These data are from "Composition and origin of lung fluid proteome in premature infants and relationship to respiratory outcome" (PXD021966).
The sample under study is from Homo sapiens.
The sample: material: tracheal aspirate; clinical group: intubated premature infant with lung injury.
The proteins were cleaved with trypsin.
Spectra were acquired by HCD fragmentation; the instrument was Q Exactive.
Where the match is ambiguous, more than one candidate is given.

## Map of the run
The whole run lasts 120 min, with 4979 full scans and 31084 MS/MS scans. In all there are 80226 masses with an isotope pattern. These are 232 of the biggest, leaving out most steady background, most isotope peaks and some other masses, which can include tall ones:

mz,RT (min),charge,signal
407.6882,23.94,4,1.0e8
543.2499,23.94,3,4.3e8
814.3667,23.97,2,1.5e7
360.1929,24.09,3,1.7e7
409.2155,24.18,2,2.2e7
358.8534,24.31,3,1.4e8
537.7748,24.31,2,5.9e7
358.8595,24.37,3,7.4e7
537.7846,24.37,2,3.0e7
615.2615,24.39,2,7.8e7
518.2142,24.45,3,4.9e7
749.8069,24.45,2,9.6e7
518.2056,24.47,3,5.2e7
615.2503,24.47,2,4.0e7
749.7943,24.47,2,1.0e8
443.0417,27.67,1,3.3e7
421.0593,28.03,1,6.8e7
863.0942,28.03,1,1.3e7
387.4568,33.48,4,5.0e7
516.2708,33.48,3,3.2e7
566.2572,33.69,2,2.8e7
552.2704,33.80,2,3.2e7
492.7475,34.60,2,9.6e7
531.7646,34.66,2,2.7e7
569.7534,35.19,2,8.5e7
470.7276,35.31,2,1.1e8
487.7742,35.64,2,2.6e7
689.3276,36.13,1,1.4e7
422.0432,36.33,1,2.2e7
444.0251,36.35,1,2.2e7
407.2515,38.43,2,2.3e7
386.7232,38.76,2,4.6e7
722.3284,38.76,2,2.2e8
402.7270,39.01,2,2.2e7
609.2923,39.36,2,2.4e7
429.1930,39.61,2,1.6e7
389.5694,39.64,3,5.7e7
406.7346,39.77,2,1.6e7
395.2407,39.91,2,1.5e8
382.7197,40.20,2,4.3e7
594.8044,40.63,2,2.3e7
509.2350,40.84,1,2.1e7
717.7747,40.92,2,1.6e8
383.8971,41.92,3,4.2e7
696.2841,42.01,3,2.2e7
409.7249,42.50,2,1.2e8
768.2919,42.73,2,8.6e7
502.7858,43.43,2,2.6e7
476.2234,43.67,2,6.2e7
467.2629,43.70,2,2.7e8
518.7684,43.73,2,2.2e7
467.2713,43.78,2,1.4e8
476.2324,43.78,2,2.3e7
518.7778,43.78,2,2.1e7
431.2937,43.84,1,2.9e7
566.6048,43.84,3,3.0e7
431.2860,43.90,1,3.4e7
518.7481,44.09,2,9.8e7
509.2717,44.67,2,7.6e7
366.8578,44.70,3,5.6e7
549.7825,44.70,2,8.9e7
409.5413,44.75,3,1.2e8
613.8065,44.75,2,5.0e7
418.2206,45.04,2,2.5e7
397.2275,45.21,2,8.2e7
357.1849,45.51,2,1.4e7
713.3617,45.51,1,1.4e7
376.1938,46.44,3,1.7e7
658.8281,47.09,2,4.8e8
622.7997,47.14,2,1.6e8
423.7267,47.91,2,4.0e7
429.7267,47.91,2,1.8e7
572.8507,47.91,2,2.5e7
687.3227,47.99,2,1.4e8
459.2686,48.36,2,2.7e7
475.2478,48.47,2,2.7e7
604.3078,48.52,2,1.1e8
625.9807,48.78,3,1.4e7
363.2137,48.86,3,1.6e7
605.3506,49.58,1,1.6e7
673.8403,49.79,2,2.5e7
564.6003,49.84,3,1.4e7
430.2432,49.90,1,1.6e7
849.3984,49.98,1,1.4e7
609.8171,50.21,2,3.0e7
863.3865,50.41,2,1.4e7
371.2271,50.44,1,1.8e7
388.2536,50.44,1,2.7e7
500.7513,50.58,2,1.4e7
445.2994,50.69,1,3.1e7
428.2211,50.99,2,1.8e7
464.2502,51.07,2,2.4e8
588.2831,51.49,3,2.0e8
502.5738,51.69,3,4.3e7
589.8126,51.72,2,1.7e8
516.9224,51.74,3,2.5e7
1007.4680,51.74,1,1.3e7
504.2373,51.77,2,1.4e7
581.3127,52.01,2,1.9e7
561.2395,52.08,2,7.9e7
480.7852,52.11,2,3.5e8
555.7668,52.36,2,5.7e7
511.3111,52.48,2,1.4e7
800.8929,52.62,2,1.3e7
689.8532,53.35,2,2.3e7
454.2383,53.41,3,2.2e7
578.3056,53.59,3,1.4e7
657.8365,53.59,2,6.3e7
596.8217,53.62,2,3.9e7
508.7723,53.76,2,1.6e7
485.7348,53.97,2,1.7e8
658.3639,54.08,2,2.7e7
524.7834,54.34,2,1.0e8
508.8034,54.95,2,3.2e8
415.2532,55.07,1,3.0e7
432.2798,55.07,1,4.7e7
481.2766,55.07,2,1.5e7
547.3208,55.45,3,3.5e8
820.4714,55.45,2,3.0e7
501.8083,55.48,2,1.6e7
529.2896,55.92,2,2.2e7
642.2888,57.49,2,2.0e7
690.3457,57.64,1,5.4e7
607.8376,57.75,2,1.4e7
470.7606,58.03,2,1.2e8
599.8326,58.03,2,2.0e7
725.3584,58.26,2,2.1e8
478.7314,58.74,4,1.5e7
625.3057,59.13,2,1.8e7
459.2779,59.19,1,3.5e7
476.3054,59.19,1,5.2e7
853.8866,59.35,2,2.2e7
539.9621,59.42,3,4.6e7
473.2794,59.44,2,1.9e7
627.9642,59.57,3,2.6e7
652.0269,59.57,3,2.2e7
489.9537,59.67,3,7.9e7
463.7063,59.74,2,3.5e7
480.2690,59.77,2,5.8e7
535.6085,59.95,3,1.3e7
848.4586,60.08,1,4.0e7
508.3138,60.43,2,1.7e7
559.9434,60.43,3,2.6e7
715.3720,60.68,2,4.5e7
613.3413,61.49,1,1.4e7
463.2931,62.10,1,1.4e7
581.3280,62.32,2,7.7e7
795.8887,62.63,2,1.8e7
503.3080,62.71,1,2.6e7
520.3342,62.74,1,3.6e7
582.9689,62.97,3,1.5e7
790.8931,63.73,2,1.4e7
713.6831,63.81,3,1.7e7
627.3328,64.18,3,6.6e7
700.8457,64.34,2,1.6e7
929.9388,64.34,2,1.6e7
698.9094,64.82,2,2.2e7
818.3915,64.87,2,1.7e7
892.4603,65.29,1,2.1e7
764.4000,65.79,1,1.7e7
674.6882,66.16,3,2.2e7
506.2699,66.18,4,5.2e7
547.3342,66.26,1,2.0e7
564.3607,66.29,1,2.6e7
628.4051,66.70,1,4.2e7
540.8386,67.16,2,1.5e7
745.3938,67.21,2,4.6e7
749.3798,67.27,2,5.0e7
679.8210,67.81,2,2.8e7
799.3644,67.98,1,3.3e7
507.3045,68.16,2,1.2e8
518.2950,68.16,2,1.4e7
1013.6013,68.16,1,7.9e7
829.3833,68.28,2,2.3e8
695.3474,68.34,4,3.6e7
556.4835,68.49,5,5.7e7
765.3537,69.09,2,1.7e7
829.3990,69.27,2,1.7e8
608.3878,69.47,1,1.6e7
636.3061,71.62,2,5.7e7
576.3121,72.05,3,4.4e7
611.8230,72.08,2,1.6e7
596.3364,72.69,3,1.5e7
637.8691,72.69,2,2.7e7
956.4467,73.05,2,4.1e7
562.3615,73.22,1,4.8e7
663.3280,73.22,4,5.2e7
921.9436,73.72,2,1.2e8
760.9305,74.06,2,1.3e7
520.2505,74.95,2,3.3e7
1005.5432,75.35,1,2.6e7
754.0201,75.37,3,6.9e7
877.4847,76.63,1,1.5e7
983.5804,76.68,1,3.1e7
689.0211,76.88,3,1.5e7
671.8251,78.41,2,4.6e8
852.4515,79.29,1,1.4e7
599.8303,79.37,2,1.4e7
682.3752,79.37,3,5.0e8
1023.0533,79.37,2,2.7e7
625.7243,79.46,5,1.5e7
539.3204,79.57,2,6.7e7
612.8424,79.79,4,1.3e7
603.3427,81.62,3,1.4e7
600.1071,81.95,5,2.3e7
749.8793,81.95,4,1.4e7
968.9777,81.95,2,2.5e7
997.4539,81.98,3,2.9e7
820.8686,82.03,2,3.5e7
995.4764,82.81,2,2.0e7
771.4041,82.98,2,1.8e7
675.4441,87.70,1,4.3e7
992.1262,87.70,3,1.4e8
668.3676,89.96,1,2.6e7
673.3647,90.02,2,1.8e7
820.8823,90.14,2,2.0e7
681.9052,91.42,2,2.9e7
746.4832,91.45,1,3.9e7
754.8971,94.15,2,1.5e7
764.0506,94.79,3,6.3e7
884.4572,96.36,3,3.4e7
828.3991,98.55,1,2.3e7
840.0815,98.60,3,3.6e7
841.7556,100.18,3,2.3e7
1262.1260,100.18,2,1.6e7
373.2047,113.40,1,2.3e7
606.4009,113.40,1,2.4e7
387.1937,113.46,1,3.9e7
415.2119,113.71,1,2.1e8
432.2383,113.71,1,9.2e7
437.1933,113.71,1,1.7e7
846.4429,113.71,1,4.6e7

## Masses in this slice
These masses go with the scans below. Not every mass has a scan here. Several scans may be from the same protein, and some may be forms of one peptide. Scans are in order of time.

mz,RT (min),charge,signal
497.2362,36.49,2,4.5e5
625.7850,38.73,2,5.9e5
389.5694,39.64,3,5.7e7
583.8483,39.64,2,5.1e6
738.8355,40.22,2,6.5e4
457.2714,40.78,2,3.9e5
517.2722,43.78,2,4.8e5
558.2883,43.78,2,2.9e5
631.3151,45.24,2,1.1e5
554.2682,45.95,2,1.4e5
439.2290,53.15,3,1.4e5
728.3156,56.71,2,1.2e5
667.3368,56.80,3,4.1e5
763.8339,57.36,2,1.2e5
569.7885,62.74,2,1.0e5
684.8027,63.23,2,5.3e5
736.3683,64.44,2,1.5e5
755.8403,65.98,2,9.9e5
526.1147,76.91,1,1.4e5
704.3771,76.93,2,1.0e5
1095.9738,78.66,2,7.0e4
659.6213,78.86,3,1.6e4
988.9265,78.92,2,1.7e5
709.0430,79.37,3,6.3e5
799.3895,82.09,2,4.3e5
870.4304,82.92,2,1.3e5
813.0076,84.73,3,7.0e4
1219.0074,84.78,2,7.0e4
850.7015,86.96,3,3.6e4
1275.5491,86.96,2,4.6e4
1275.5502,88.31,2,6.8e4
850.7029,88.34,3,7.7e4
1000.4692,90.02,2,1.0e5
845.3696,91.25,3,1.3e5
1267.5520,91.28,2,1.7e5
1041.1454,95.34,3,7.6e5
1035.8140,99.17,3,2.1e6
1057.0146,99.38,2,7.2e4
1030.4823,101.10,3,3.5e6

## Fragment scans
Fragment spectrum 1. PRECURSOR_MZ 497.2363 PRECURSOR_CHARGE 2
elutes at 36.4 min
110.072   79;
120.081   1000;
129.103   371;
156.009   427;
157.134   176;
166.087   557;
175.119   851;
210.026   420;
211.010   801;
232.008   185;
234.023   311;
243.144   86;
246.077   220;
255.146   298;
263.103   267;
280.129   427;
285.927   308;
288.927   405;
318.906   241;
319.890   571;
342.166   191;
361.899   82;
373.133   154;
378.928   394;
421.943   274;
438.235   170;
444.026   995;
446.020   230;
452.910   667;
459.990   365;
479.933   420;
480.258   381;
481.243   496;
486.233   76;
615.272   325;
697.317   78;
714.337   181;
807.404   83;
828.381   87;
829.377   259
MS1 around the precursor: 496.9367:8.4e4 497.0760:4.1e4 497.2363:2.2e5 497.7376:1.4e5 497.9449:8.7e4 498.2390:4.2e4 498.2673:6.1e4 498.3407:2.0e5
Fragment annotation: 120.081: imm. F; 166.087: y1; 243.144: b2; 263.103: y2-NH3; 280.129: y2; 373.133: int DQE; 486.233: b4; 615.272: b5; 697.317: b6-NH3; 714.337: b6; 828.381: b7
Peptide candidates:
1) NKDQEVNF: very high
Protein: Protein S100-A6 (S100A6, P06703)

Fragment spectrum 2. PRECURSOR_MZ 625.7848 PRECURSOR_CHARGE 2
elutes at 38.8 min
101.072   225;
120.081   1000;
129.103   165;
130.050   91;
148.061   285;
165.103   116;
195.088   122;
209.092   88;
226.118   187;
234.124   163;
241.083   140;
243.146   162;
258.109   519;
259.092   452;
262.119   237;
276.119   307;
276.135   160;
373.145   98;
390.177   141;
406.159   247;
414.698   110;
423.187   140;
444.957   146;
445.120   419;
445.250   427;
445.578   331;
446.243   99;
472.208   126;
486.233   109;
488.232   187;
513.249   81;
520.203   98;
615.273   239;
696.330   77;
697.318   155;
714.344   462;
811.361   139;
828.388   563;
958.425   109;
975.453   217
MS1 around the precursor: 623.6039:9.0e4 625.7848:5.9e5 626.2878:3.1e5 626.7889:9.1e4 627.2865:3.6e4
Relative to scan 1, the neutral mass is about 257.10 Da heavier. The peaks in common include that scan's b2, b4, b5, b6 and b7. Shifted by that mass: scan 1's y1 to 423.187 (y3 here).
Fragment annotation: 101.072: imm. Q; 120.081: imm. F; 130.050: y1-H2O; 148.061: y1; 226.118: b2-NH3; 234.124: int NF-CO; 243.146: b2; 258.109: y2-H2O; 259.092: y2-NH3; 262.119: int NF; 276.119: y2; 276.135: int FQ; 390.177: int NFQ; 406.159: y3-NH3; 414.698: b7^2+; 423.187: y3; 472.208: int DQEV; 486.233: b4; 488.232: b8^2+; 520.203: y4-NH3; 615.273: b5; 696.330: b6-H2O; 697.318: b6-NH3; 714.344: b6; 811.361: b7-NH3; 828.388: b7; 958.425: b8-NH3; 975.453: b8
Peptide candidates:
1) NKDQEVNFQE: very high
Protein: Protein S100-A6 (S100A6, P06703)

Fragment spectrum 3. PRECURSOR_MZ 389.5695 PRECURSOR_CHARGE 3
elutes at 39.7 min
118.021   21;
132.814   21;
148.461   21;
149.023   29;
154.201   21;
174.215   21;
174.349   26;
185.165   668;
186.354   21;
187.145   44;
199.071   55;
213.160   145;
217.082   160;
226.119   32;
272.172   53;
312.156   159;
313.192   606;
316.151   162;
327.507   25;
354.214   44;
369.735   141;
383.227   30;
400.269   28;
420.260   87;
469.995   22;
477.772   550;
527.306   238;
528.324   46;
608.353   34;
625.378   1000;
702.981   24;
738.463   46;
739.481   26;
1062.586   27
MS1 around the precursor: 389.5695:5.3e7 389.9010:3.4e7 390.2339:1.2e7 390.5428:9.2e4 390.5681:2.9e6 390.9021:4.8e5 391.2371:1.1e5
Fragment annotation: 185.165: a2; 199.071: int DT-H2O; 213.160: b2; 217.082: int DT; 226.119: int PQ; 272.172: y2; 313.192: y5^2+; 316.151: int VDT; 354.214: int PQK; 369.735: y6^2+; 400.269: y3; 420.260: y7^2+; 477.772: y8^2+; 527.306: y9^2+; 528.324: y4; 608.353: y5-NH3; 625.378: y5; 738.463: y6
Peptide candidates:
1) LVDTLPQKPR: very high
Protein: Uteroglobin (SCGB1A1, P11684)

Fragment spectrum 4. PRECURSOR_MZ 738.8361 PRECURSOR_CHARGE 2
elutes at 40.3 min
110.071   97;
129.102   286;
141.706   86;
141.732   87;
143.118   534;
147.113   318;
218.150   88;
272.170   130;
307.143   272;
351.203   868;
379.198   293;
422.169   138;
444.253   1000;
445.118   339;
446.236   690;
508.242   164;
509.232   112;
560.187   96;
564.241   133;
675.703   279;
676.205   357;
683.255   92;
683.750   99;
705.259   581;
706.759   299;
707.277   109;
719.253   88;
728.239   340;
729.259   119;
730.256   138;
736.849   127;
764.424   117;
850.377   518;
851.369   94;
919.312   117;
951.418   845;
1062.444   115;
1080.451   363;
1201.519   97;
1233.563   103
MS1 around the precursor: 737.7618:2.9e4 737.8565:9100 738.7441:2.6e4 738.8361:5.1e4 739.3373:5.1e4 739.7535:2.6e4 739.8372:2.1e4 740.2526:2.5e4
Fragment annotation: 129.102: y1-H2O; 147.113: y1; 307.143: y2; 379.198: b4-H2O; 422.169: y3; 508.242: b5-H2O; 564.241: y5; 850.377: y8; 951.418: y9; 1062.444: y10-H2O; 1080.451: y10
Peptide candidates:
1) EPGLETGTQAADC[Carbamidomethyl]K: very high
Protein: CHD9 neighbor protein (CHD9NB, A0A1B0GV96)

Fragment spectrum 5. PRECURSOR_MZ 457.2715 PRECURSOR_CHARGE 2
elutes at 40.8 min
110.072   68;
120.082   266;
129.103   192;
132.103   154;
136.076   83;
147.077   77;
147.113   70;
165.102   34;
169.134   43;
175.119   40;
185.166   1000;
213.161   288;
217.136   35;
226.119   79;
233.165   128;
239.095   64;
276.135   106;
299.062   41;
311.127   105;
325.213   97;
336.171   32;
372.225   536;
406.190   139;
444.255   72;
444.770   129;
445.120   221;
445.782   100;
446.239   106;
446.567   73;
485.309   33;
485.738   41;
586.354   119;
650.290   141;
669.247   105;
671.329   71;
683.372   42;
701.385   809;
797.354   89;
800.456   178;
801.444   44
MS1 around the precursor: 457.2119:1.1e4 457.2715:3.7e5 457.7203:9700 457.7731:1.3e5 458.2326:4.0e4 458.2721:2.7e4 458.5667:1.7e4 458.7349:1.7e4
Compared with scan 3, the neutral mass is about 253.16 Da lighter. Shared peaks include scan 3's b2. Moved by the same mass: that scan's y3 to 147.113 (y1 here), y5 to 372.225 (y3 here), y6 to 485.309 (y4 here).
Fragment annotation: 129.103: y1-H2O; 147.113: y1; 185.166: a2; 213.161: b2; 226.119: int PQ; 372.225: y3; 485.309: y4; 586.354: y5; 683.372: y6-H2O; 701.385: y6; 800.456: y7
Peptide candidates:
1) LVDTLPQK: very high
Protein: Uteroglobin (SCGB1A1, P11684)

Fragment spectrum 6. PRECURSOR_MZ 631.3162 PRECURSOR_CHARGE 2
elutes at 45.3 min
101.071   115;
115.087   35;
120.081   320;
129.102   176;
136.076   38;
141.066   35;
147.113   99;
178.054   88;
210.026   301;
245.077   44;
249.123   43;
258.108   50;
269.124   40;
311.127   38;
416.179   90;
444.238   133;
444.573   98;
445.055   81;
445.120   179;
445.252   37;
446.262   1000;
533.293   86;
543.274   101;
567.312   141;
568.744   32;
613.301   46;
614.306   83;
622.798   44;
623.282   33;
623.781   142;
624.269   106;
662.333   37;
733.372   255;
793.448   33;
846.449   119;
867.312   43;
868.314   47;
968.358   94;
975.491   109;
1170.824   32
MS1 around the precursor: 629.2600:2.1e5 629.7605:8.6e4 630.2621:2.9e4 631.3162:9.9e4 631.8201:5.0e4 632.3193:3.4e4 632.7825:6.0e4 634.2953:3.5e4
Fragment annotation: 101.071: imm. Q; 129.102: y1-H2O; 141.066: b2-H2O; 147.113: y1; 258.108: int AEG; 269.124: b3-H2O; 416.179: b4; 533.293: y5; 543.274: y10-H2O^2+; 622.798: precursor-NH3^2+; 662.333: y6; 733.372: y7; 846.449: y8; 975.491: y9
Peptide candidates:
1) GTQEIAEGLSEK: very high
Protein: Glutamate-rich protein 3 (ERICH3, Q5RHP9)

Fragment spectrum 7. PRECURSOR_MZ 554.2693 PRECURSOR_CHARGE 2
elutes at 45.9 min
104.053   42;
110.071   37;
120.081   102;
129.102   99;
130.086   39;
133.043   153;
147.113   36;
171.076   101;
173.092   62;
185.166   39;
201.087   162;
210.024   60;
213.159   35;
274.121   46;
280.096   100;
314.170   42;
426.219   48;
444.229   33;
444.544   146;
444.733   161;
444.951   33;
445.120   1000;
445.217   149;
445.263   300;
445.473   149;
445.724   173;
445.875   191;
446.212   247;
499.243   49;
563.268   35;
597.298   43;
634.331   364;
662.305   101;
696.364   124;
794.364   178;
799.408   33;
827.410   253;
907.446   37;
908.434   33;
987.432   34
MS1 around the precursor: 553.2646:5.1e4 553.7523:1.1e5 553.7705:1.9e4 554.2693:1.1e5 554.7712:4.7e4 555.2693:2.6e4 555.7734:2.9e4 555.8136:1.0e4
Fragment annotation: 120.081: imm. F; 133.043: imm. C(cam); 173.092: a2; 201.087: b2; 314.170: b3; 445.217: y7-H2O^2+; 634.331: y5; 794.364: y6; 907.446: y7
Peptide candidates:
1) AEIC[Carbamidomethyl]PSFQR: low
Protein: Uteroglobin (SCGB1A1, P11684), if the peptide is right

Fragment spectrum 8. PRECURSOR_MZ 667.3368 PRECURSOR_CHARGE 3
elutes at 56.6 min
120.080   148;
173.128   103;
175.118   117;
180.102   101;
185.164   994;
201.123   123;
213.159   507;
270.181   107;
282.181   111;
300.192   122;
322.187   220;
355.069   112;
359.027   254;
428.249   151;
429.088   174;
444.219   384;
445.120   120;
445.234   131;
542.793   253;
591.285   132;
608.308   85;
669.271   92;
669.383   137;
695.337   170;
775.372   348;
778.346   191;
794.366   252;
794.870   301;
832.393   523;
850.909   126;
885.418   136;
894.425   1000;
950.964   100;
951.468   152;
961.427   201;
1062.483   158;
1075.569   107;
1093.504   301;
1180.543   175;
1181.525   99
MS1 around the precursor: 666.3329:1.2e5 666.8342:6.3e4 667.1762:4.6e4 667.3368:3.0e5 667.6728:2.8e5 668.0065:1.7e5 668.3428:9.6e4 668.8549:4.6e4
Fragment annotation: 120.080: imm. F; 173.128: int LS-CO; 175.118: y1; 185.164: a2; 201.123: int LS; 213.159: b2; 282.181: b3-H2O; 300.192: b3; 778.346: y6; 794.366: y14^2+; 794.870: y14^2+ isotope; 850.909: y15^2+; 885.418: y16-H2O^2+; 894.425: y16^2+; 950.964: y17^2+; 951.468: y17^2+ isotope; 1093.504: y9; 1180.543: y10
Peptide candidates:
1) VLSIAQAHSPAFSC[Carbamidomethyl]EQVR: very high
Protein: Monocyte differentiation antigen CD14 (CD14, P08571)

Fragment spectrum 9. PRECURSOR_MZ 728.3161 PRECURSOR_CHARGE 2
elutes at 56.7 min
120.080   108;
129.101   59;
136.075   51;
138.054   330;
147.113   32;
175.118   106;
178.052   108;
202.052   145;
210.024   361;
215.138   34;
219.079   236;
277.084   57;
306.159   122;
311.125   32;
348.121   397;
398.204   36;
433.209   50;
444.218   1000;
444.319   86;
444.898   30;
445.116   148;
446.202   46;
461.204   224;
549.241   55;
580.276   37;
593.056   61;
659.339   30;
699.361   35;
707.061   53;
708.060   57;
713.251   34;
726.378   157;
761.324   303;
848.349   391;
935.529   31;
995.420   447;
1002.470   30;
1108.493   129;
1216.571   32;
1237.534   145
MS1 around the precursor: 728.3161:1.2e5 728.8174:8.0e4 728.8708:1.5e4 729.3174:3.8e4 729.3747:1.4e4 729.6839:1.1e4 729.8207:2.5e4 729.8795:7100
Fragment annotation: 120.080: imm. F; 175.118: y1; 219.079: b2; 277.084: int M[Oxidation]E; 306.159: y2; 348.121: b3; 433.209: a4; 461.204: b4; 549.241: y4; 761.324: y6; 848.349: y7; 995.420: y8; 1108.493: y9; 1237.534: y10
Peptide candidates:
1) AM[Oxidation]ELFSPDQDMR: very high
Protein: Uteroglobin (SCGB1A1, P11684)

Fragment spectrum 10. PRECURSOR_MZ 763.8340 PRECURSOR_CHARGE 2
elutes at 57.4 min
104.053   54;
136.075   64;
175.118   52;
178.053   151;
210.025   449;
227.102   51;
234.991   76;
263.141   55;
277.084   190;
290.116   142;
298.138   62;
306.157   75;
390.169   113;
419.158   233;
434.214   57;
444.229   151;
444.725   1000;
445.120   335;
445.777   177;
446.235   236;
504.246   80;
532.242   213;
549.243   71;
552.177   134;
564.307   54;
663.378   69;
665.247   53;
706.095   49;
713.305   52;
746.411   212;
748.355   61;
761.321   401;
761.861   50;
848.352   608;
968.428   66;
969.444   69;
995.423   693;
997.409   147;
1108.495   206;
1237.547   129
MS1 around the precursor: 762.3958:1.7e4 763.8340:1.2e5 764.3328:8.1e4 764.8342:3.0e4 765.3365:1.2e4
Against scan 9, this peptide measures about 71.04 Da heavier. Recurring here: scan 9's y1, y2, y4, y6, y7, y8, y9 and y10. Moved by the same mass: that scan's b2 to 290.116 (b3 here), b3 to 419.158 (b4 here), b4 to 532.242 (b5 here).
Fragment annotation: 104.053: imm. M; 175.118: y1; 277.084: int M[Oxidation]E; 290.116: b3; 306.157: y2; 390.169: int M[Oxidation]EL; 419.158: b4; 504.246: a5; 532.242: b5; 549.243: y4; 761.321: y6; 848.352: y7; 995.423: y8; 1108.495: y9; 1237.547: y10
Peptide candidates:
1) AAM[Oxidation]ELFSPDQDMR: very high
Protein: Uteroglobin (SCGB1A1, P11684)

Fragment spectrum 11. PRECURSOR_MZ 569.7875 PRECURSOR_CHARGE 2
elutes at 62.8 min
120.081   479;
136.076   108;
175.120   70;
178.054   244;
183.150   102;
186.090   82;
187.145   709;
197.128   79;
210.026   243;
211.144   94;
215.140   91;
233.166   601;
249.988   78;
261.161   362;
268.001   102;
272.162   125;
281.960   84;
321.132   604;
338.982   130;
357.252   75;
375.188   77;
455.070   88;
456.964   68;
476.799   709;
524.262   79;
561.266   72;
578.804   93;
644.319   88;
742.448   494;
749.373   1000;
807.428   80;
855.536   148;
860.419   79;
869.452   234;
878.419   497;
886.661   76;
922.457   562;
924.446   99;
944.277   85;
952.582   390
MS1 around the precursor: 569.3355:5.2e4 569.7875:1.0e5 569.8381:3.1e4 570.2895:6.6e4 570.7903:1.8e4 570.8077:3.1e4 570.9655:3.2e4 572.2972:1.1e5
Fragment annotation: 120.081: imm. F; 136.076: imm. Y; 175.120: y1; 233.166: a2; 261.161: b2; 375.188: y5^2+; 524.262: y3; 561.266: precursor-NH3^2+; 749.373: y5; 860.419: y6-H2O; 878.419: y6
Peptide candidates:
1) FLEPQWYR: high
Protein: Low affinity immunoglobulin gamma Fc region receptor III-A (FCGR3A, P08637)

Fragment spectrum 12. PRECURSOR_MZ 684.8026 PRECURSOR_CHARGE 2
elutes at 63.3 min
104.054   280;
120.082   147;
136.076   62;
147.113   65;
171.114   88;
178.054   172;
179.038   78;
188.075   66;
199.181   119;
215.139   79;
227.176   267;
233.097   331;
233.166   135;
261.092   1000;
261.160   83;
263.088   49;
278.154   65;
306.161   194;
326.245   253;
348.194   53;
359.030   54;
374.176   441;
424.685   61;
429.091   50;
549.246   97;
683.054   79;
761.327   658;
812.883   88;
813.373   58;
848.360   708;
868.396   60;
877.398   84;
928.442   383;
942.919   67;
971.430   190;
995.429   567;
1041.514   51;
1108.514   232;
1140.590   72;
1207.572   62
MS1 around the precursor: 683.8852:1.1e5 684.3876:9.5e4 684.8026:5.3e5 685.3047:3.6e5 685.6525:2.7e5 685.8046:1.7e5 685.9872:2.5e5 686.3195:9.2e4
Relative to scan 9, the neutral mass is about 87.03 Da lighter. The peaks in common include that scan's y2, y4, y6, y7, y8 and y9. Shifted by that mass: scan 9's b3 to 261.092 (b2 here), b4 to 374.176 (b3 here).
Fragment annotation: 104.054: imm. M; 120.082: imm. F; 233.097: a2; 233.166: int LF-CO; 261.092: b2; 261.160: int LF; 306.161: y2; 348.194: int LFS; 374.176: b3; 424.685: y7^2+; 549.246: y4; 761.327: y6; 848.360: y7; 995.429: y8; 1108.514: y9
Peptide candidates:
1) MELFSPDQDMR: very high
Protein: Uteroglobin (SCGB1A1, P11684)

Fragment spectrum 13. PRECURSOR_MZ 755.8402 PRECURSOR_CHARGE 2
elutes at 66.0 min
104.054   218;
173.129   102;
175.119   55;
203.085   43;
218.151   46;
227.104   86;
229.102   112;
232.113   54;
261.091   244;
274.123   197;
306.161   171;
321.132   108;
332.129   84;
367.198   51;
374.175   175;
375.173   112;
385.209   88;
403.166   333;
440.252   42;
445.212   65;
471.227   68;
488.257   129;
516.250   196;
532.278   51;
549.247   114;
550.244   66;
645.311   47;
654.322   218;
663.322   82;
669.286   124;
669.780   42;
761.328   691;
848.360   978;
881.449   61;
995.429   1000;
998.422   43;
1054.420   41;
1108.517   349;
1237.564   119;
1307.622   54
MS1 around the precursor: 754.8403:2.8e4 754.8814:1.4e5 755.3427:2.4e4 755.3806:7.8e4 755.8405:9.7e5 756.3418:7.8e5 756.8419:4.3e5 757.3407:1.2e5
Against scan 10, the neutral mass is about 15.99 Da lighter. The peaks in common include scan 10's y1, y2, y4, y6, y7, y8, y9 and y10. Moved by the same mass: scan 10's b3 to 274.123, b4 to 403.166, b5 to 516.250.
Fragment annotation: 104.054: imm. M; 175.119: y1; 203.085: int AM; 261.091: int ME; 274.123: b3; 306.161: y2; 332.129: int AME; 374.175: int MEL; 375.173: a4; 403.166: b4; 445.212: int AMEL; 488.257: a5; 516.250: b5; 549.247: y4; 645.311: b6-H2O; 663.322: b6; 761.328: y6; 848.360: y7; 995.429: y8; 1108.517: y9; 1237.564: y10
Peptide candidates:
1) AAMELFSPDQDMR: very high
Protein: Uteroglobin (SCGB1A1, P11684)

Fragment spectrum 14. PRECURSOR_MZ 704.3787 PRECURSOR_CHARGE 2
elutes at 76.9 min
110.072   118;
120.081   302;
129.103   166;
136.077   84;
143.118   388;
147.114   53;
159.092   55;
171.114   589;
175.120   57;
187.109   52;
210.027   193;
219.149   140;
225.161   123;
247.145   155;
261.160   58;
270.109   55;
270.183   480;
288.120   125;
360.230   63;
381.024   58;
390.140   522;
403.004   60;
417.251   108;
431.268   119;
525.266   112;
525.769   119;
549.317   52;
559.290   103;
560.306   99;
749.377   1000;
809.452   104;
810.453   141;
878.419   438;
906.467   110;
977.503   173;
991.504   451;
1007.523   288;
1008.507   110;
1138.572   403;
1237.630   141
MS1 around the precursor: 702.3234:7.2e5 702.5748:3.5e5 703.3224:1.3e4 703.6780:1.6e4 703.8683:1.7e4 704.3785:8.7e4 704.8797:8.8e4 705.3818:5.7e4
Relative to scan 11, this peptide measures about 269.18 Da heavier. The peaks in common include that scan's y1, y5 and y6.
Fragment annotation: 120.081: imm. F; 136.077: imm. Y; 143.118: a2; 159.092: imm. W; 171.114: b2; 175.120: y1; 219.149: int VF-CO; 247.145: int VF; 261.160: int FL; 270.183: b3; 360.230: int VFL; 417.251: b4; 749.377: y5; 878.419: y6; 991.504: y7; 1138.572: y8
Peptide candidates:
1) AVVFLEPQWYR: very high
Protein: Low affinity immunoglobulin gamma Fc region receptor III-A (FCGR3A, P08637)
Looks chimeric with: ADTLTDEINFLR, 2+, precursor 704.36. Ions: 288.120: b3; 549.317: y4; 906.467: y7; 1007.523: y8

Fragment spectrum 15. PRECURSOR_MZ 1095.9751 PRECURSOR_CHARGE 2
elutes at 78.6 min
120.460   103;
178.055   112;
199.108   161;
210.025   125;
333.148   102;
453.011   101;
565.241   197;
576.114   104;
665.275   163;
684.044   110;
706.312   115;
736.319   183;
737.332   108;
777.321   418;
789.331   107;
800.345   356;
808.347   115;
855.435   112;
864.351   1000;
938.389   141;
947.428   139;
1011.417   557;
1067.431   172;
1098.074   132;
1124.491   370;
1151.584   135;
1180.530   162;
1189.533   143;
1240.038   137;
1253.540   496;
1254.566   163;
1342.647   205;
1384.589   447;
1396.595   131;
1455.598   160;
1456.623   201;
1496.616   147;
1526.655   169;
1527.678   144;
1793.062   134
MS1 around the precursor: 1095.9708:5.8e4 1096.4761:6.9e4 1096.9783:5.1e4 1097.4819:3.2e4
Fragment annotation: 199.108: b2; 565.241: y4; 665.275: b6; 736.319: b7; 777.321: y6; 789.331: b8-H2O; 864.351: y7; 938.389: b9; 1011.417: y8; 1067.431: b10; 1124.491: y9; 1180.530: b11; 1253.540: y10; 1384.589: y11; 1396.595: b13-H2O; 1455.598: y12; 1526.655: y13
Peptide candidates:
1) TPSSYEAAMELFSPDQDM[Oxidation]R: very high
Protein: Uteroglobin (SCGB1A1, P11684)

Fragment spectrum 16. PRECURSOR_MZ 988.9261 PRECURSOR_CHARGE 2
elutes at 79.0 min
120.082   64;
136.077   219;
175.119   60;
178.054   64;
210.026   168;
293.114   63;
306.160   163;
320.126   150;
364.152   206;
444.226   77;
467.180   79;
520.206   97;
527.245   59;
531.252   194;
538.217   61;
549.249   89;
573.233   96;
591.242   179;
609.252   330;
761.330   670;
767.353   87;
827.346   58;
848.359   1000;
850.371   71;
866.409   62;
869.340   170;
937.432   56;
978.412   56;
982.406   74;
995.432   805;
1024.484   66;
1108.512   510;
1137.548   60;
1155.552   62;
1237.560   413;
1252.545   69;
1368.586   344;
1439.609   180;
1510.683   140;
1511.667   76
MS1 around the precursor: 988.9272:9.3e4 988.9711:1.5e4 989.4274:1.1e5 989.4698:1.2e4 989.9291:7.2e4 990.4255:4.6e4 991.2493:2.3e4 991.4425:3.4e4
Relative to scan 13, the neutral mass is about 466.17 Da heavier. Recurring here: scan 13's y1, y2, y4, y6, y7, y8, y9 and y10. Moved by the same mass: that scan's b4 to 869.340 (b8 here), b5 to 982.406 (b9 here).
Fragment annotation: 120.082: imm. F; 136.077: imm. Y; 175.119: y1; 293.114: int YE; 306.160: y2; 320.126: b3-H2O; 364.152: int YEA; 467.180: b4; 520.206: b5-H2O; 538.217: b5; 549.249: y4; 591.242: b6-H2O; 609.252: b6; 761.330: y6; 848.359: y7; 869.340: b8; 978.412: y8-NH3; 982.406: b9; 995.432: y8; 1108.512: y9; 1237.560: y10; 1368.586: y11; 1439.609: y12; 1510.683: y13
Peptide candidates:
1) SSYEAAMELFSPDQDMR: very high
Protein: Uteroglobin (SCGB1A1, P11684)

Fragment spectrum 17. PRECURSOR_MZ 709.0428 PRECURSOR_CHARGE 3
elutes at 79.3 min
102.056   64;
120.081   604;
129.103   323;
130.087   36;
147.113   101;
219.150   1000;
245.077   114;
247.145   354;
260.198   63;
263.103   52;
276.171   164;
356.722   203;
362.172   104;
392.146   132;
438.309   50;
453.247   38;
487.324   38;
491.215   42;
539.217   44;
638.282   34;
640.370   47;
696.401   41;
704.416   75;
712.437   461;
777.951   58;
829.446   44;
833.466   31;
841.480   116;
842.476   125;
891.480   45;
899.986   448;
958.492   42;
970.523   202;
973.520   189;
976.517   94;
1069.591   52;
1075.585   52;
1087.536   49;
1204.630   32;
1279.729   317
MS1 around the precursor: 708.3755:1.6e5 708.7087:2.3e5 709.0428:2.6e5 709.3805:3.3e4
Fragment annotation: 102.056: imm. E; 120.081: imm. F; 276.171: y2; 829.446: b8; 958.492: b9-H2O; 976.517: b9; 1204.630: b11
Peptide candidates:
1) LPVTAFEAFDLEARTWTR picked at isotope +2: very low
Protein: Kelch domain-containing protein 8B (KLHDC8B, Q8IXV7), if the peptide is right

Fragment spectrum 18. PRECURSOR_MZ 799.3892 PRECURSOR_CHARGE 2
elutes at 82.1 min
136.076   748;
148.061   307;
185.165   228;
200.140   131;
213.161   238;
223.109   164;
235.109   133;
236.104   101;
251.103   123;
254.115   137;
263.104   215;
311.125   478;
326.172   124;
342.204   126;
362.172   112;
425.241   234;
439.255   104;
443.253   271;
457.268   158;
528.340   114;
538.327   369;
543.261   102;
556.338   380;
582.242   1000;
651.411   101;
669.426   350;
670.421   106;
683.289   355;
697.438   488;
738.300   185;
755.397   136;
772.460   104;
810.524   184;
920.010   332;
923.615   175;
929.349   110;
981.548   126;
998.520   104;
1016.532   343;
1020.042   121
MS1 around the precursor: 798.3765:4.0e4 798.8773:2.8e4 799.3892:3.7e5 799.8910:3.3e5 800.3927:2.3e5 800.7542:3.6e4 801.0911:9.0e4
Fragment annotation: 136.076: imm. Y; 148.061: y1; 185.165: a2; 213.161: b2; 223.109: int SY-CO; 251.103: int SY; 311.125: y2; 342.204: b3; 425.241: b4-H2O; 443.253: b4; 457.268: int IETL; 528.340: a5; 538.327: b5-H2O; 556.338: b5; 582.242: y5; 651.411: b6-H2O; 669.426: b6; 683.289: y6; 929.349: y8; 998.520: b9-H2O; 1016.532: b9
Peptide candidates:
1) VIETLLMDTPSSYE: very high
Protein: Uteroglobin (SCGB1A1, P11684)

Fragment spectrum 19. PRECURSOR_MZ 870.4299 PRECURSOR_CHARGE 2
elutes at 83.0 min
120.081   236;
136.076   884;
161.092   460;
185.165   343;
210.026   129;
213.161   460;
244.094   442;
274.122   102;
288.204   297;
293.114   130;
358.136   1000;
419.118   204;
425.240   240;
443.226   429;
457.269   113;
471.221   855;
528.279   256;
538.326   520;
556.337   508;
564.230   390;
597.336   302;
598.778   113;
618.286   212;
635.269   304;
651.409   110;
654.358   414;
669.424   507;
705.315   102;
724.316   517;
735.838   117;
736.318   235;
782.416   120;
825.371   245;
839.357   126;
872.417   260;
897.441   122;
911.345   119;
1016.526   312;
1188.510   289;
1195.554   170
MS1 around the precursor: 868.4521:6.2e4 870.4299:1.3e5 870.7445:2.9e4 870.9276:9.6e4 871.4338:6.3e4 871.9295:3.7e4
Compared with scan 18, the neutral mass is about 142.08 Da heavier. Shared peaks include that scan's b2, b5, b6 and b9. Moved by the same mass: that scan's y5 to 724.316 (y7 here), y6 to 825.371 (y8 here).
Fragment annotation: 136.076: imm. Y; 161.092: y2; 185.165: a2; 213.161: b2; 293.114: int YE; 425.240: b4-H2O; 457.269: int IETL; 538.326: b5-H2O; 556.337: b5; 564.230: int PSSYE; 635.269: int PSSYEA; 651.409: b6-H2O; 669.424: b6; 724.316: y7; 825.371: y8; 1016.526: b9
Peptide candidates:
1) VIETLLMDTPSSYEAA: high
Protein: Uteroglobin (SCGB1A1, P11684)

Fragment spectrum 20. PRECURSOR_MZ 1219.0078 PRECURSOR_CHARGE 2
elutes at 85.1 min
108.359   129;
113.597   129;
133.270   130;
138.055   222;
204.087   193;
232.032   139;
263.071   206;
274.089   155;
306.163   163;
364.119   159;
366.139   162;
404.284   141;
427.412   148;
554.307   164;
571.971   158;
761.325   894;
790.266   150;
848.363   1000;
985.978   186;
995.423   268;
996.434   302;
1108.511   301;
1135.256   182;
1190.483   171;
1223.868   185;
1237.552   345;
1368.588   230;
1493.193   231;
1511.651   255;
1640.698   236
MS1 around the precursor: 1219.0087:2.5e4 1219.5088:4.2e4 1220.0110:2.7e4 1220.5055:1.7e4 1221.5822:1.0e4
Compared with scan 10, this peptide measures about 910.35 Da heavier. Recurring here: scan 10's y2, y6, y7, y8, y9 and y10.
Fragment annotation: 263.071: b2; 306.163: y2; 364.119: b3; 761.325: y6; 848.363: y7; 995.423: y8; 996.434: y8 isotope; 1108.511: y9; 1237.552: y10; 1368.588: y11
Peptide candidates:
1) M[Oxidation]DTPSSYEAAMELFSPDQDMR: high
Protein: Uteroglobin (SCGB1A1, P11684)

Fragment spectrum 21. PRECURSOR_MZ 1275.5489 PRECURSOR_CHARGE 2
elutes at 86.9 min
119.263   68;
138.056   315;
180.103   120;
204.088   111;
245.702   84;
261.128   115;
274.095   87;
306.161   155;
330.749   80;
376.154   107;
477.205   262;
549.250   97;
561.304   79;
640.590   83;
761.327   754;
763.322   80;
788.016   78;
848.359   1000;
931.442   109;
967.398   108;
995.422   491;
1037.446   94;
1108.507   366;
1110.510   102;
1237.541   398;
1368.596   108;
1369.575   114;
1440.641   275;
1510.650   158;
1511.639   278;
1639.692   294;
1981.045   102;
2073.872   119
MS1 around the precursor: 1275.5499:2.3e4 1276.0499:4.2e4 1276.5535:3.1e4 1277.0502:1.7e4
Compared with scan 20, the neutral mass is about 113.08 Da heavier. Recurring here: scan 20's y2, y6, y7, y8, y9, y10 and y11. Shifted by that mass: that scan's b2 to 376.154 (b3 here), b3 to 477.205 (b4 here).
Fragment annotation: 261.128: b2; 306.161: y2; 376.154: b3; 477.205: b4; 549.250: y4; 761.327: y6; 848.359: y7; 995.422: y8; 1037.446: y18^2+; 1108.507: y9; 1237.541: y10; 1368.596: y11; 1510.650: y13; 1639.692: y14; 2073.872: y18
Peptide candidates:
1) LM[Oxidation]DTPSSYEAAMELFSPDQDMR: very high
Protein: Uteroglobin (SCGB1A1, P11684)

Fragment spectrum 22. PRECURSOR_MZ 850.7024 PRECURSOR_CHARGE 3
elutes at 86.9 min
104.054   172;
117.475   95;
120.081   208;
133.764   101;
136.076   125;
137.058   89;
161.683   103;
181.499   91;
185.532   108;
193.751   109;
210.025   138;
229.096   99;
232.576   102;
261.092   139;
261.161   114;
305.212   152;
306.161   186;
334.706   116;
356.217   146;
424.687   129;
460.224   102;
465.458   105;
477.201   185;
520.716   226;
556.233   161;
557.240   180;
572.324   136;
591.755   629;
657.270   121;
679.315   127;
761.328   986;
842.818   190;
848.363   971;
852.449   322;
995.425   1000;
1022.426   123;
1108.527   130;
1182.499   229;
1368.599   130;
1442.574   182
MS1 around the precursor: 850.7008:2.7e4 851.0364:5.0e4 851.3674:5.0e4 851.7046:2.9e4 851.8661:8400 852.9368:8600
The same neutral mass as scan 21, in a different charge state and at about the same time. Shared peaks include scan 21's b4, y2, y6, y7, y8, y9 and y11.
Fragment annotation: 104.054: imm. M; 120.081: imm. F; 136.076: imm. Y; 261.092: int ME; 261.161: int LF; 306.161: y2; 424.687: y7^2+; 477.201: b4; 556.233: b5-H2O; 761.328: y6; 848.363: y7; 995.425: y8; 1022.426: b9-H2O; 1108.527: y9; 1182.499: b11; 1368.599: y11; 1442.574: b13
Peptide candidates:
1) LM[Oxidation]DTPSSYEAAMELFSPDQDMR: high
Protein: Uteroglobin (SCGB1A1, P11684)

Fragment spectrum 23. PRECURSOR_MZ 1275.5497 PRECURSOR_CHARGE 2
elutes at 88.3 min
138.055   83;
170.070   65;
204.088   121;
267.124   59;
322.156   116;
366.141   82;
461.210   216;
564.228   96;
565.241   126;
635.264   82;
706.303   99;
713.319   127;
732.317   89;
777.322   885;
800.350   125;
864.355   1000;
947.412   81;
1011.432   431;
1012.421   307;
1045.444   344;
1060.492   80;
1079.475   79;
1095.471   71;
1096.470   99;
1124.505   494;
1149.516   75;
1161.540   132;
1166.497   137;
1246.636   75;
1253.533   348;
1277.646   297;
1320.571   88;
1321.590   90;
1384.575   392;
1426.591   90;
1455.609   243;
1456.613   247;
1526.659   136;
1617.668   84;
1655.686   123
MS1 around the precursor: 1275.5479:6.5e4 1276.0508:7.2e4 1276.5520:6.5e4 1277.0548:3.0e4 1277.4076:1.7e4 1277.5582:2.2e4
Relative to scan 15, this peptide measures about 359.15 Da heavier. Shared peaks include scan 15's y6, y7, y8, y9, y10, y11, y12 and y13. Moved by the same mass: that scan's b7 to 1095.471 (b10 here), b10 to 1426.591 (b13 here).
Fragment annotation: 322.156: y2; 461.210: b4; 564.228: int PSSYE; 565.241: y4; 635.264: int PSSYEA; 713.319: y6-CH4SO; 732.317: b7; 777.322: y6; 800.350: y7-CH4SO; 864.355: y7; 1011.432: y8; 1045.444: y18^2+; 1095.471: b10; 1124.505: y9; 1166.497: b11; 1253.533: y10; 1384.575: y11; 1426.591: b13; 1455.609: y12; 1456.613: y12 isotope; 1526.659: y13; 1655.686: y14
Peptide candidates:
1) LMDTPSSYEAAMELFSPDQDM[Oxidation]R: very high
Protein: Uteroglobin (SCGB1A1, P11684)

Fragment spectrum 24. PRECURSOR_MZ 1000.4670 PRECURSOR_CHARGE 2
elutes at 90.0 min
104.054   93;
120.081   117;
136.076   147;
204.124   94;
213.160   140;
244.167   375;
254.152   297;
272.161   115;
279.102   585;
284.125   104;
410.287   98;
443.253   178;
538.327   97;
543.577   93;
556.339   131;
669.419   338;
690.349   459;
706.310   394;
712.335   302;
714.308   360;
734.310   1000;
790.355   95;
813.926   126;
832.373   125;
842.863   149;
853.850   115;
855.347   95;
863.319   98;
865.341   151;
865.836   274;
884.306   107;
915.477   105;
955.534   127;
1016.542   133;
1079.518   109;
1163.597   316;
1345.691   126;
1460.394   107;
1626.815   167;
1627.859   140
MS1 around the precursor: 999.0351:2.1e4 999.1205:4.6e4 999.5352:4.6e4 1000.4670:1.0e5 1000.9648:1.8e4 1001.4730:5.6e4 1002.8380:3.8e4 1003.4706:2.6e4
Against scan 19, this peptide measures about 260.07 Da heavier. Recurring here: scan 19's b2, b5, b6 and b9.
Fragment annotation: 104.054: imm. M; 136.076: imm. Y; 213.160: b2; 279.102: y2; 443.253: b4; 538.327: b5-H2O; 556.339: b5; 669.419: b6; 915.477: b8; 1016.542: b9
Peptide candidates:
1) VIETLLMDTPSSYEAAME: high
Protein: Uteroglobin (SCGB1A1, P11684)

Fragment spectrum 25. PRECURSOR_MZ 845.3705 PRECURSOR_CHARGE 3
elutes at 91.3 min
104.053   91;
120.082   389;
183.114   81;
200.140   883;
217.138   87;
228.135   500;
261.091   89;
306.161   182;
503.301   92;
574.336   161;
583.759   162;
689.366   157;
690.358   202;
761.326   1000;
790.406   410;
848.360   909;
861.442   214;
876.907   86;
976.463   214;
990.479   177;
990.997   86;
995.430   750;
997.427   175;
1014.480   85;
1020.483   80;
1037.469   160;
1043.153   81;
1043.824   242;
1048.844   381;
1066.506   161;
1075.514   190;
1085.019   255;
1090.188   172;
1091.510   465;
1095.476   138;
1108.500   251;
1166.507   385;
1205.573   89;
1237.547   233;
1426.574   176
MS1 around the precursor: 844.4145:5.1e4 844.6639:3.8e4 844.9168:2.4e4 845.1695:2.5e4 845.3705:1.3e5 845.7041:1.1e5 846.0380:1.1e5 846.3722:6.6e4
Compared with scan 21, the neutral mass is about 15.99 Da lighter. Shared peaks include scan 21's y2, y6, y7, y8 and y10.
Fragment annotation: 104.053: imm. M; 120.082: imm. F; 217.138: a2; 261.091: int ME; 306.161: y2; 761.326: y6; 848.360: y7; 995.430: y8; 1095.476: b10; 1166.507: b11; 1237.547: y10
Peptide candidates:
1) LMDTPSSYEAAMELFSPDQDMR: high
Protein: Uteroglobin (SCGB1A1, P11684)

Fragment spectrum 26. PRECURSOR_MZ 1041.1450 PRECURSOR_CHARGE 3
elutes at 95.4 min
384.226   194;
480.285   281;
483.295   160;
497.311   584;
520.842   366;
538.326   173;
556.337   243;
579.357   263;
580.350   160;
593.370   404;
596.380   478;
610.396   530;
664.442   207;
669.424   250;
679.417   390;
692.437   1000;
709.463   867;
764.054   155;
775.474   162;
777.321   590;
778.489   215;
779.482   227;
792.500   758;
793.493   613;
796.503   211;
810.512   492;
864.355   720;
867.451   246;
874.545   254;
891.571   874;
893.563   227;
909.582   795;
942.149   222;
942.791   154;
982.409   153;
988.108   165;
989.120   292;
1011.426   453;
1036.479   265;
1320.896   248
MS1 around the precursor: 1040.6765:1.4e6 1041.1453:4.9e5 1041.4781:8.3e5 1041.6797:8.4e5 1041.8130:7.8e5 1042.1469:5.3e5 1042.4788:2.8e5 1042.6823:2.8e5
Compared with scan 23, this peptide measures about 571.33 Da heavier. Shared peaks include that scan's y6, y7 and y8.
Fragment annotation: 538.326: b5-H2O; 556.337: b5; 669.424: b6; 777.321: y6; 864.355: y7; 1011.426: y8
Peptide candidates:
1) VIETLLMDTPSSYEAAM[Oxidation]ELFSPDQDM[Oxidation]R: low
2) VIETLLM[Oxidation]DTPSSYEAAMELFSPDQDM[Oxidation]R: very low
The doubt is over which residue is modified.
Protein: Uteroglobin (SCGB1A1, P11684), if the peptide is right

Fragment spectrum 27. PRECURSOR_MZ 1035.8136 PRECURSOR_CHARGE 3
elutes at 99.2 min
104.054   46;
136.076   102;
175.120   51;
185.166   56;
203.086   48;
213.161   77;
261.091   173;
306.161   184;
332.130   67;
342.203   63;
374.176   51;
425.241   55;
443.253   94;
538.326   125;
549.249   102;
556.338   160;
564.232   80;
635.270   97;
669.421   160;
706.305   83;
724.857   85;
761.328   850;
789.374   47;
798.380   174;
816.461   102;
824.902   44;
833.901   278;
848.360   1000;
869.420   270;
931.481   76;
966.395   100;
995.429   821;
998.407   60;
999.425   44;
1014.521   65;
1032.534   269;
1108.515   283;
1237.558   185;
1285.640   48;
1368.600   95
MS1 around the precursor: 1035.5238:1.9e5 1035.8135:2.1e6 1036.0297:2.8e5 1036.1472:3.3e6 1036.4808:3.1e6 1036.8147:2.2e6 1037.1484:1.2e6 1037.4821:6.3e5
Against scan 22, this peptide measures about 555.33 Da heavier. The peaks in common include that scan's y2, y6, y7, y8, y9 and y11. Moved by the same mass: scan 22's b4 to 1032.534 (b9 here).
Fragment annotation: 104.054: imm. M; 136.076: imm. Y; 175.120: y1; 185.166: a2; 203.086: int AM; 213.161: b2; 261.091: int ME; 306.161: y2; 332.130: int AME; 342.203: b3; 374.176: int MEL; 425.241: b4-H2O; 443.253: b4; 538.326: b5-H2O; 549.249: y4; 556.338: b5; 564.232: int PSSYE; 635.270: int PSSYEA; 669.421: b6; 761.328: y6; 816.461: b7; 848.360: y7; 931.481: b8; 995.429: y8; 1014.521: b9-H2O; 1032.534: b9; 1108.515: y9; 1237.558: y10; 1285.640: b12-H2O; 1368.600: y11
Peptide candidates:
1) VIETLLM[Oxidation]DTPSSYEAAMELFSPDQDMR: very high
Protein: Uteroglobin (SCGB1A1, P11684)

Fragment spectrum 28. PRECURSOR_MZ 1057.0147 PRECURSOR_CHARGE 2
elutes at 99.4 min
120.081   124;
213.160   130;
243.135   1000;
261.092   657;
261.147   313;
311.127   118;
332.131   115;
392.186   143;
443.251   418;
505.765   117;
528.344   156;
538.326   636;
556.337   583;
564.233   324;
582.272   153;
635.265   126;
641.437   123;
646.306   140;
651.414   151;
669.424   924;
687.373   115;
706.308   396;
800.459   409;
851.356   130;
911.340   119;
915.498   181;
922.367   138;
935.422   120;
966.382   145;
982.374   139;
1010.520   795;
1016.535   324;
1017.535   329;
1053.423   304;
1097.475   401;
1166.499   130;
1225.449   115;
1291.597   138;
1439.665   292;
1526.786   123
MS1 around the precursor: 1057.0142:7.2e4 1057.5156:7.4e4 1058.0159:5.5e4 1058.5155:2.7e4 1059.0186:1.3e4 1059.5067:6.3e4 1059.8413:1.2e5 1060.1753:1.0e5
Against scan 24, the neutral mass is about 113.10 Da heavier. Recurring here: that scan's b2, b4, b5, b6, b8 and b9.
Fragment annotation: 213.160: b2; 243.135: y2-H2O; 261.092: int ME; 261.147: y2; 332.131: int AME; 392.186: y3; 443.251: b4; 528.344: a5; 538.326: b5-H2O; 556.337: b5; 564.233: int PSSYE; 635.265: int PSSYEA; 651.414: b6-H2O; 669.424: b6; 800.459: b7; 915.498: b8; 1016.535: b9; 1017.535: b9 isotope; 1097.475: y10
Peptide candidates:
1) VIETLLMDTPSSYEAAMEL: very high
Protein: Uteroglobin (SCGB1A1, P11684)

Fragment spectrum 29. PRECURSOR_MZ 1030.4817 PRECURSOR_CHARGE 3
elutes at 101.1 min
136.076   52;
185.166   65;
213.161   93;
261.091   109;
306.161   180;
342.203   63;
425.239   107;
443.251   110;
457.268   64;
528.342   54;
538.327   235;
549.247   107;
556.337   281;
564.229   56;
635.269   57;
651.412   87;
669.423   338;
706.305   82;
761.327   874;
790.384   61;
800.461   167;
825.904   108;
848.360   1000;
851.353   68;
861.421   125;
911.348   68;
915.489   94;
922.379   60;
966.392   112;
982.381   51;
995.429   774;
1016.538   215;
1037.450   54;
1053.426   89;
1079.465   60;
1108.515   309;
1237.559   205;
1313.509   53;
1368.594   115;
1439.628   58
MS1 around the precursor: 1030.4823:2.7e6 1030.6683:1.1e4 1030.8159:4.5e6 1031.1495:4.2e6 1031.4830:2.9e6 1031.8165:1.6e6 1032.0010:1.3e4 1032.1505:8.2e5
Against scan 27, the neutral mass is about 16.00 Da lighter. Shared peaks include that scan's y2, y4, y6, y7, y8, y9, y10 and y11. Shifted by that mass: that scan's b7 to 800.461, b8 to 915.489, b9 to 1016.538.
Fragment annotation: 136.076: imm. Y; 185.166: a2; 213.161: b2; 261.091: int ME; 306.161: y2; 342.203: b3; 425.239: b4-H2O; 443.251: b4; 457.268: int IETL; 528.342: a5; 538.327: b5-H2O; 549.247: y4; 556.337: b5; 564.229: int PSSYE; 635.269: int PSSYEA; 651.412: b6-H2O; 669.423: b6; 761.327: y6; 800.461: b7; 848.360: y7; 915.489: b8; 995.429: y8; 1016.538: b9; 1037.450: y18^2+; 1079.465: y19-NH3^2+; 1108.515: y9; 1237.559: y10; 1368.594: y11; 1439.628: y12
Peptide candidates:
1) VIETLLMDTPSSYEAAMELFSPDQDMR: very high
Protein: Uteroglobin (SCGB1A1, P11684)

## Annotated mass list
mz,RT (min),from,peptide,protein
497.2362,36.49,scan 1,NKDQEVNF,S100A6
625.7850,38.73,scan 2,NKDQEVNFQE,S100A6
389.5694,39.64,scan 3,LVDTLPQKPR,SCGB1A1
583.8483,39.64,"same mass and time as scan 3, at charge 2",LVDTLPQKPR,SCGB1A1
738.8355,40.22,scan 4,EPGLETGTQAADC[Carbamidomethyl]K,CHD9NB
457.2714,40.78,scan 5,LVDTLPQK,SCGB1A1
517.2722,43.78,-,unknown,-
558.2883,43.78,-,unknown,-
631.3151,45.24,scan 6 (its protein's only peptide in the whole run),GTQEIAEGLSEK,ERICH3 (rests on one peptide)
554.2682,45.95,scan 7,AEIC[Carbamidomethyl]PSFQR (uncertain),"SCGB1A1, if the peptide is right"
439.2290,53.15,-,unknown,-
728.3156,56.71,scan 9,AM[Oxidation]ELFSPDQDMR,SCGB1A1
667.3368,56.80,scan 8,VLSIAQAHSPAFSC[Carbamidomethyl]EQVR,CD14
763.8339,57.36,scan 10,AAM[Oxidation]ELFSPDQDMR,SCGB1A1
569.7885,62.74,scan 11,FLEPQWYR,FCGR3A
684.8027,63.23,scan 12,MELFSPDQDMR,SCGB1A1
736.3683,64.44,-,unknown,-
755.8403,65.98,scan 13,AAMELFSPDQDMR,SCGB1A1
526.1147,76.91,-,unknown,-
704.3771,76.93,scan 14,AVVFLEPQWYR,FCGR3A
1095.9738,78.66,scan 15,TPSSYEAAMELFSPDQDM[Oxidation]R,SCGB1A1
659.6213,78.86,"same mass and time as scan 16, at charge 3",SSYEAAMELFSPDQDMR,SCGB1A1
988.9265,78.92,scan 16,SSYEAAMELFSPDQDMR,SCGB1A1
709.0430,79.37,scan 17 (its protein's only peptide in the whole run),LPVTAFEAFDLEARTWTR picked at isotope +2 (only a guess),"KLHDC8B, if the peptide is right (rests on one peptide)"
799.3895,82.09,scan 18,VIETLLMDTPSSYE,SCGB1A1
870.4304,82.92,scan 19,VIETLLMDTPSSYEAA,SCGB1A1
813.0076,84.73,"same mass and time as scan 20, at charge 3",M[Oxidation]DTPSSYEAAMELFSPDQDMR,SCGB1A1
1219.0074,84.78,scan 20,M[Oxidation]DTPSSYEAAMELFSPDQDMR,SCGB1A1
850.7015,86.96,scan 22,LM[Oxidation]DTPSSYEAAMELFSPDQDMR,SCGB1A1
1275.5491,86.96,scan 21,LM[Oxidation]DTPSSYEAAMELFSPDQDMR,SCGB1A1
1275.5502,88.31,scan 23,LMDTPSSYEAAMELFSPDQDM[Oxidation]R,SCGB1A1
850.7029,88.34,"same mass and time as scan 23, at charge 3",LMDTPSSYEAAMELFSPDQDM[Oxidation]R,SCGB1A1
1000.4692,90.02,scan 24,VIETLLMDTPSSYEAAME,SCGB1A1
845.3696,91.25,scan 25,LMDTPSSYEAAMELFSPDQDMR,SCGB1A1
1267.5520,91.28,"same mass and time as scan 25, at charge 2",LMDTPSSYEAAMELFSPDQDMR,SCGB1A1
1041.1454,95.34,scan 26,VIETLLMDTPSSYEAAM[Oxidation]ELFSPDQDM[Oxidation]R (uncertain),"SCGB1A1, if the peptide is right"
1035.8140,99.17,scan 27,VIETLLM[Oxidation]DTPSSYEAAMELFSPDQDMR,SCGB1A1
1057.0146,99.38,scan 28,VIETLLMDTPSSYEAAMEL,SCGB1A1
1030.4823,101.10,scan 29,VIETLLMDTPSSYEAAMELFSPDQDMR,SCGB1A1

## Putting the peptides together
- Scans 1 and 2: 2 peptides of Protein S100-A6 (S100A6, P06703). These scans cover residues 63-72 of its 90 residues.
- Scans 3, 5, 9, 10, 12, 13, 15, 16, 18, 19, 20, 21, 22, 23, 24, 25, 27, 28 and 29: 14 peptides of Uteroglobin (SCGB1A1, P11684). These scans cover residues 30-56 and 65-74 of its 91 residues. Scans 7 and 26 may belong here too.
- Scans 11 and 14: 2 peptides of Low affinity immunoglobulin gamma Fc region receptor III-A (FCGR3A, P08637). These scans cover residues 26-36 of its 254 residues.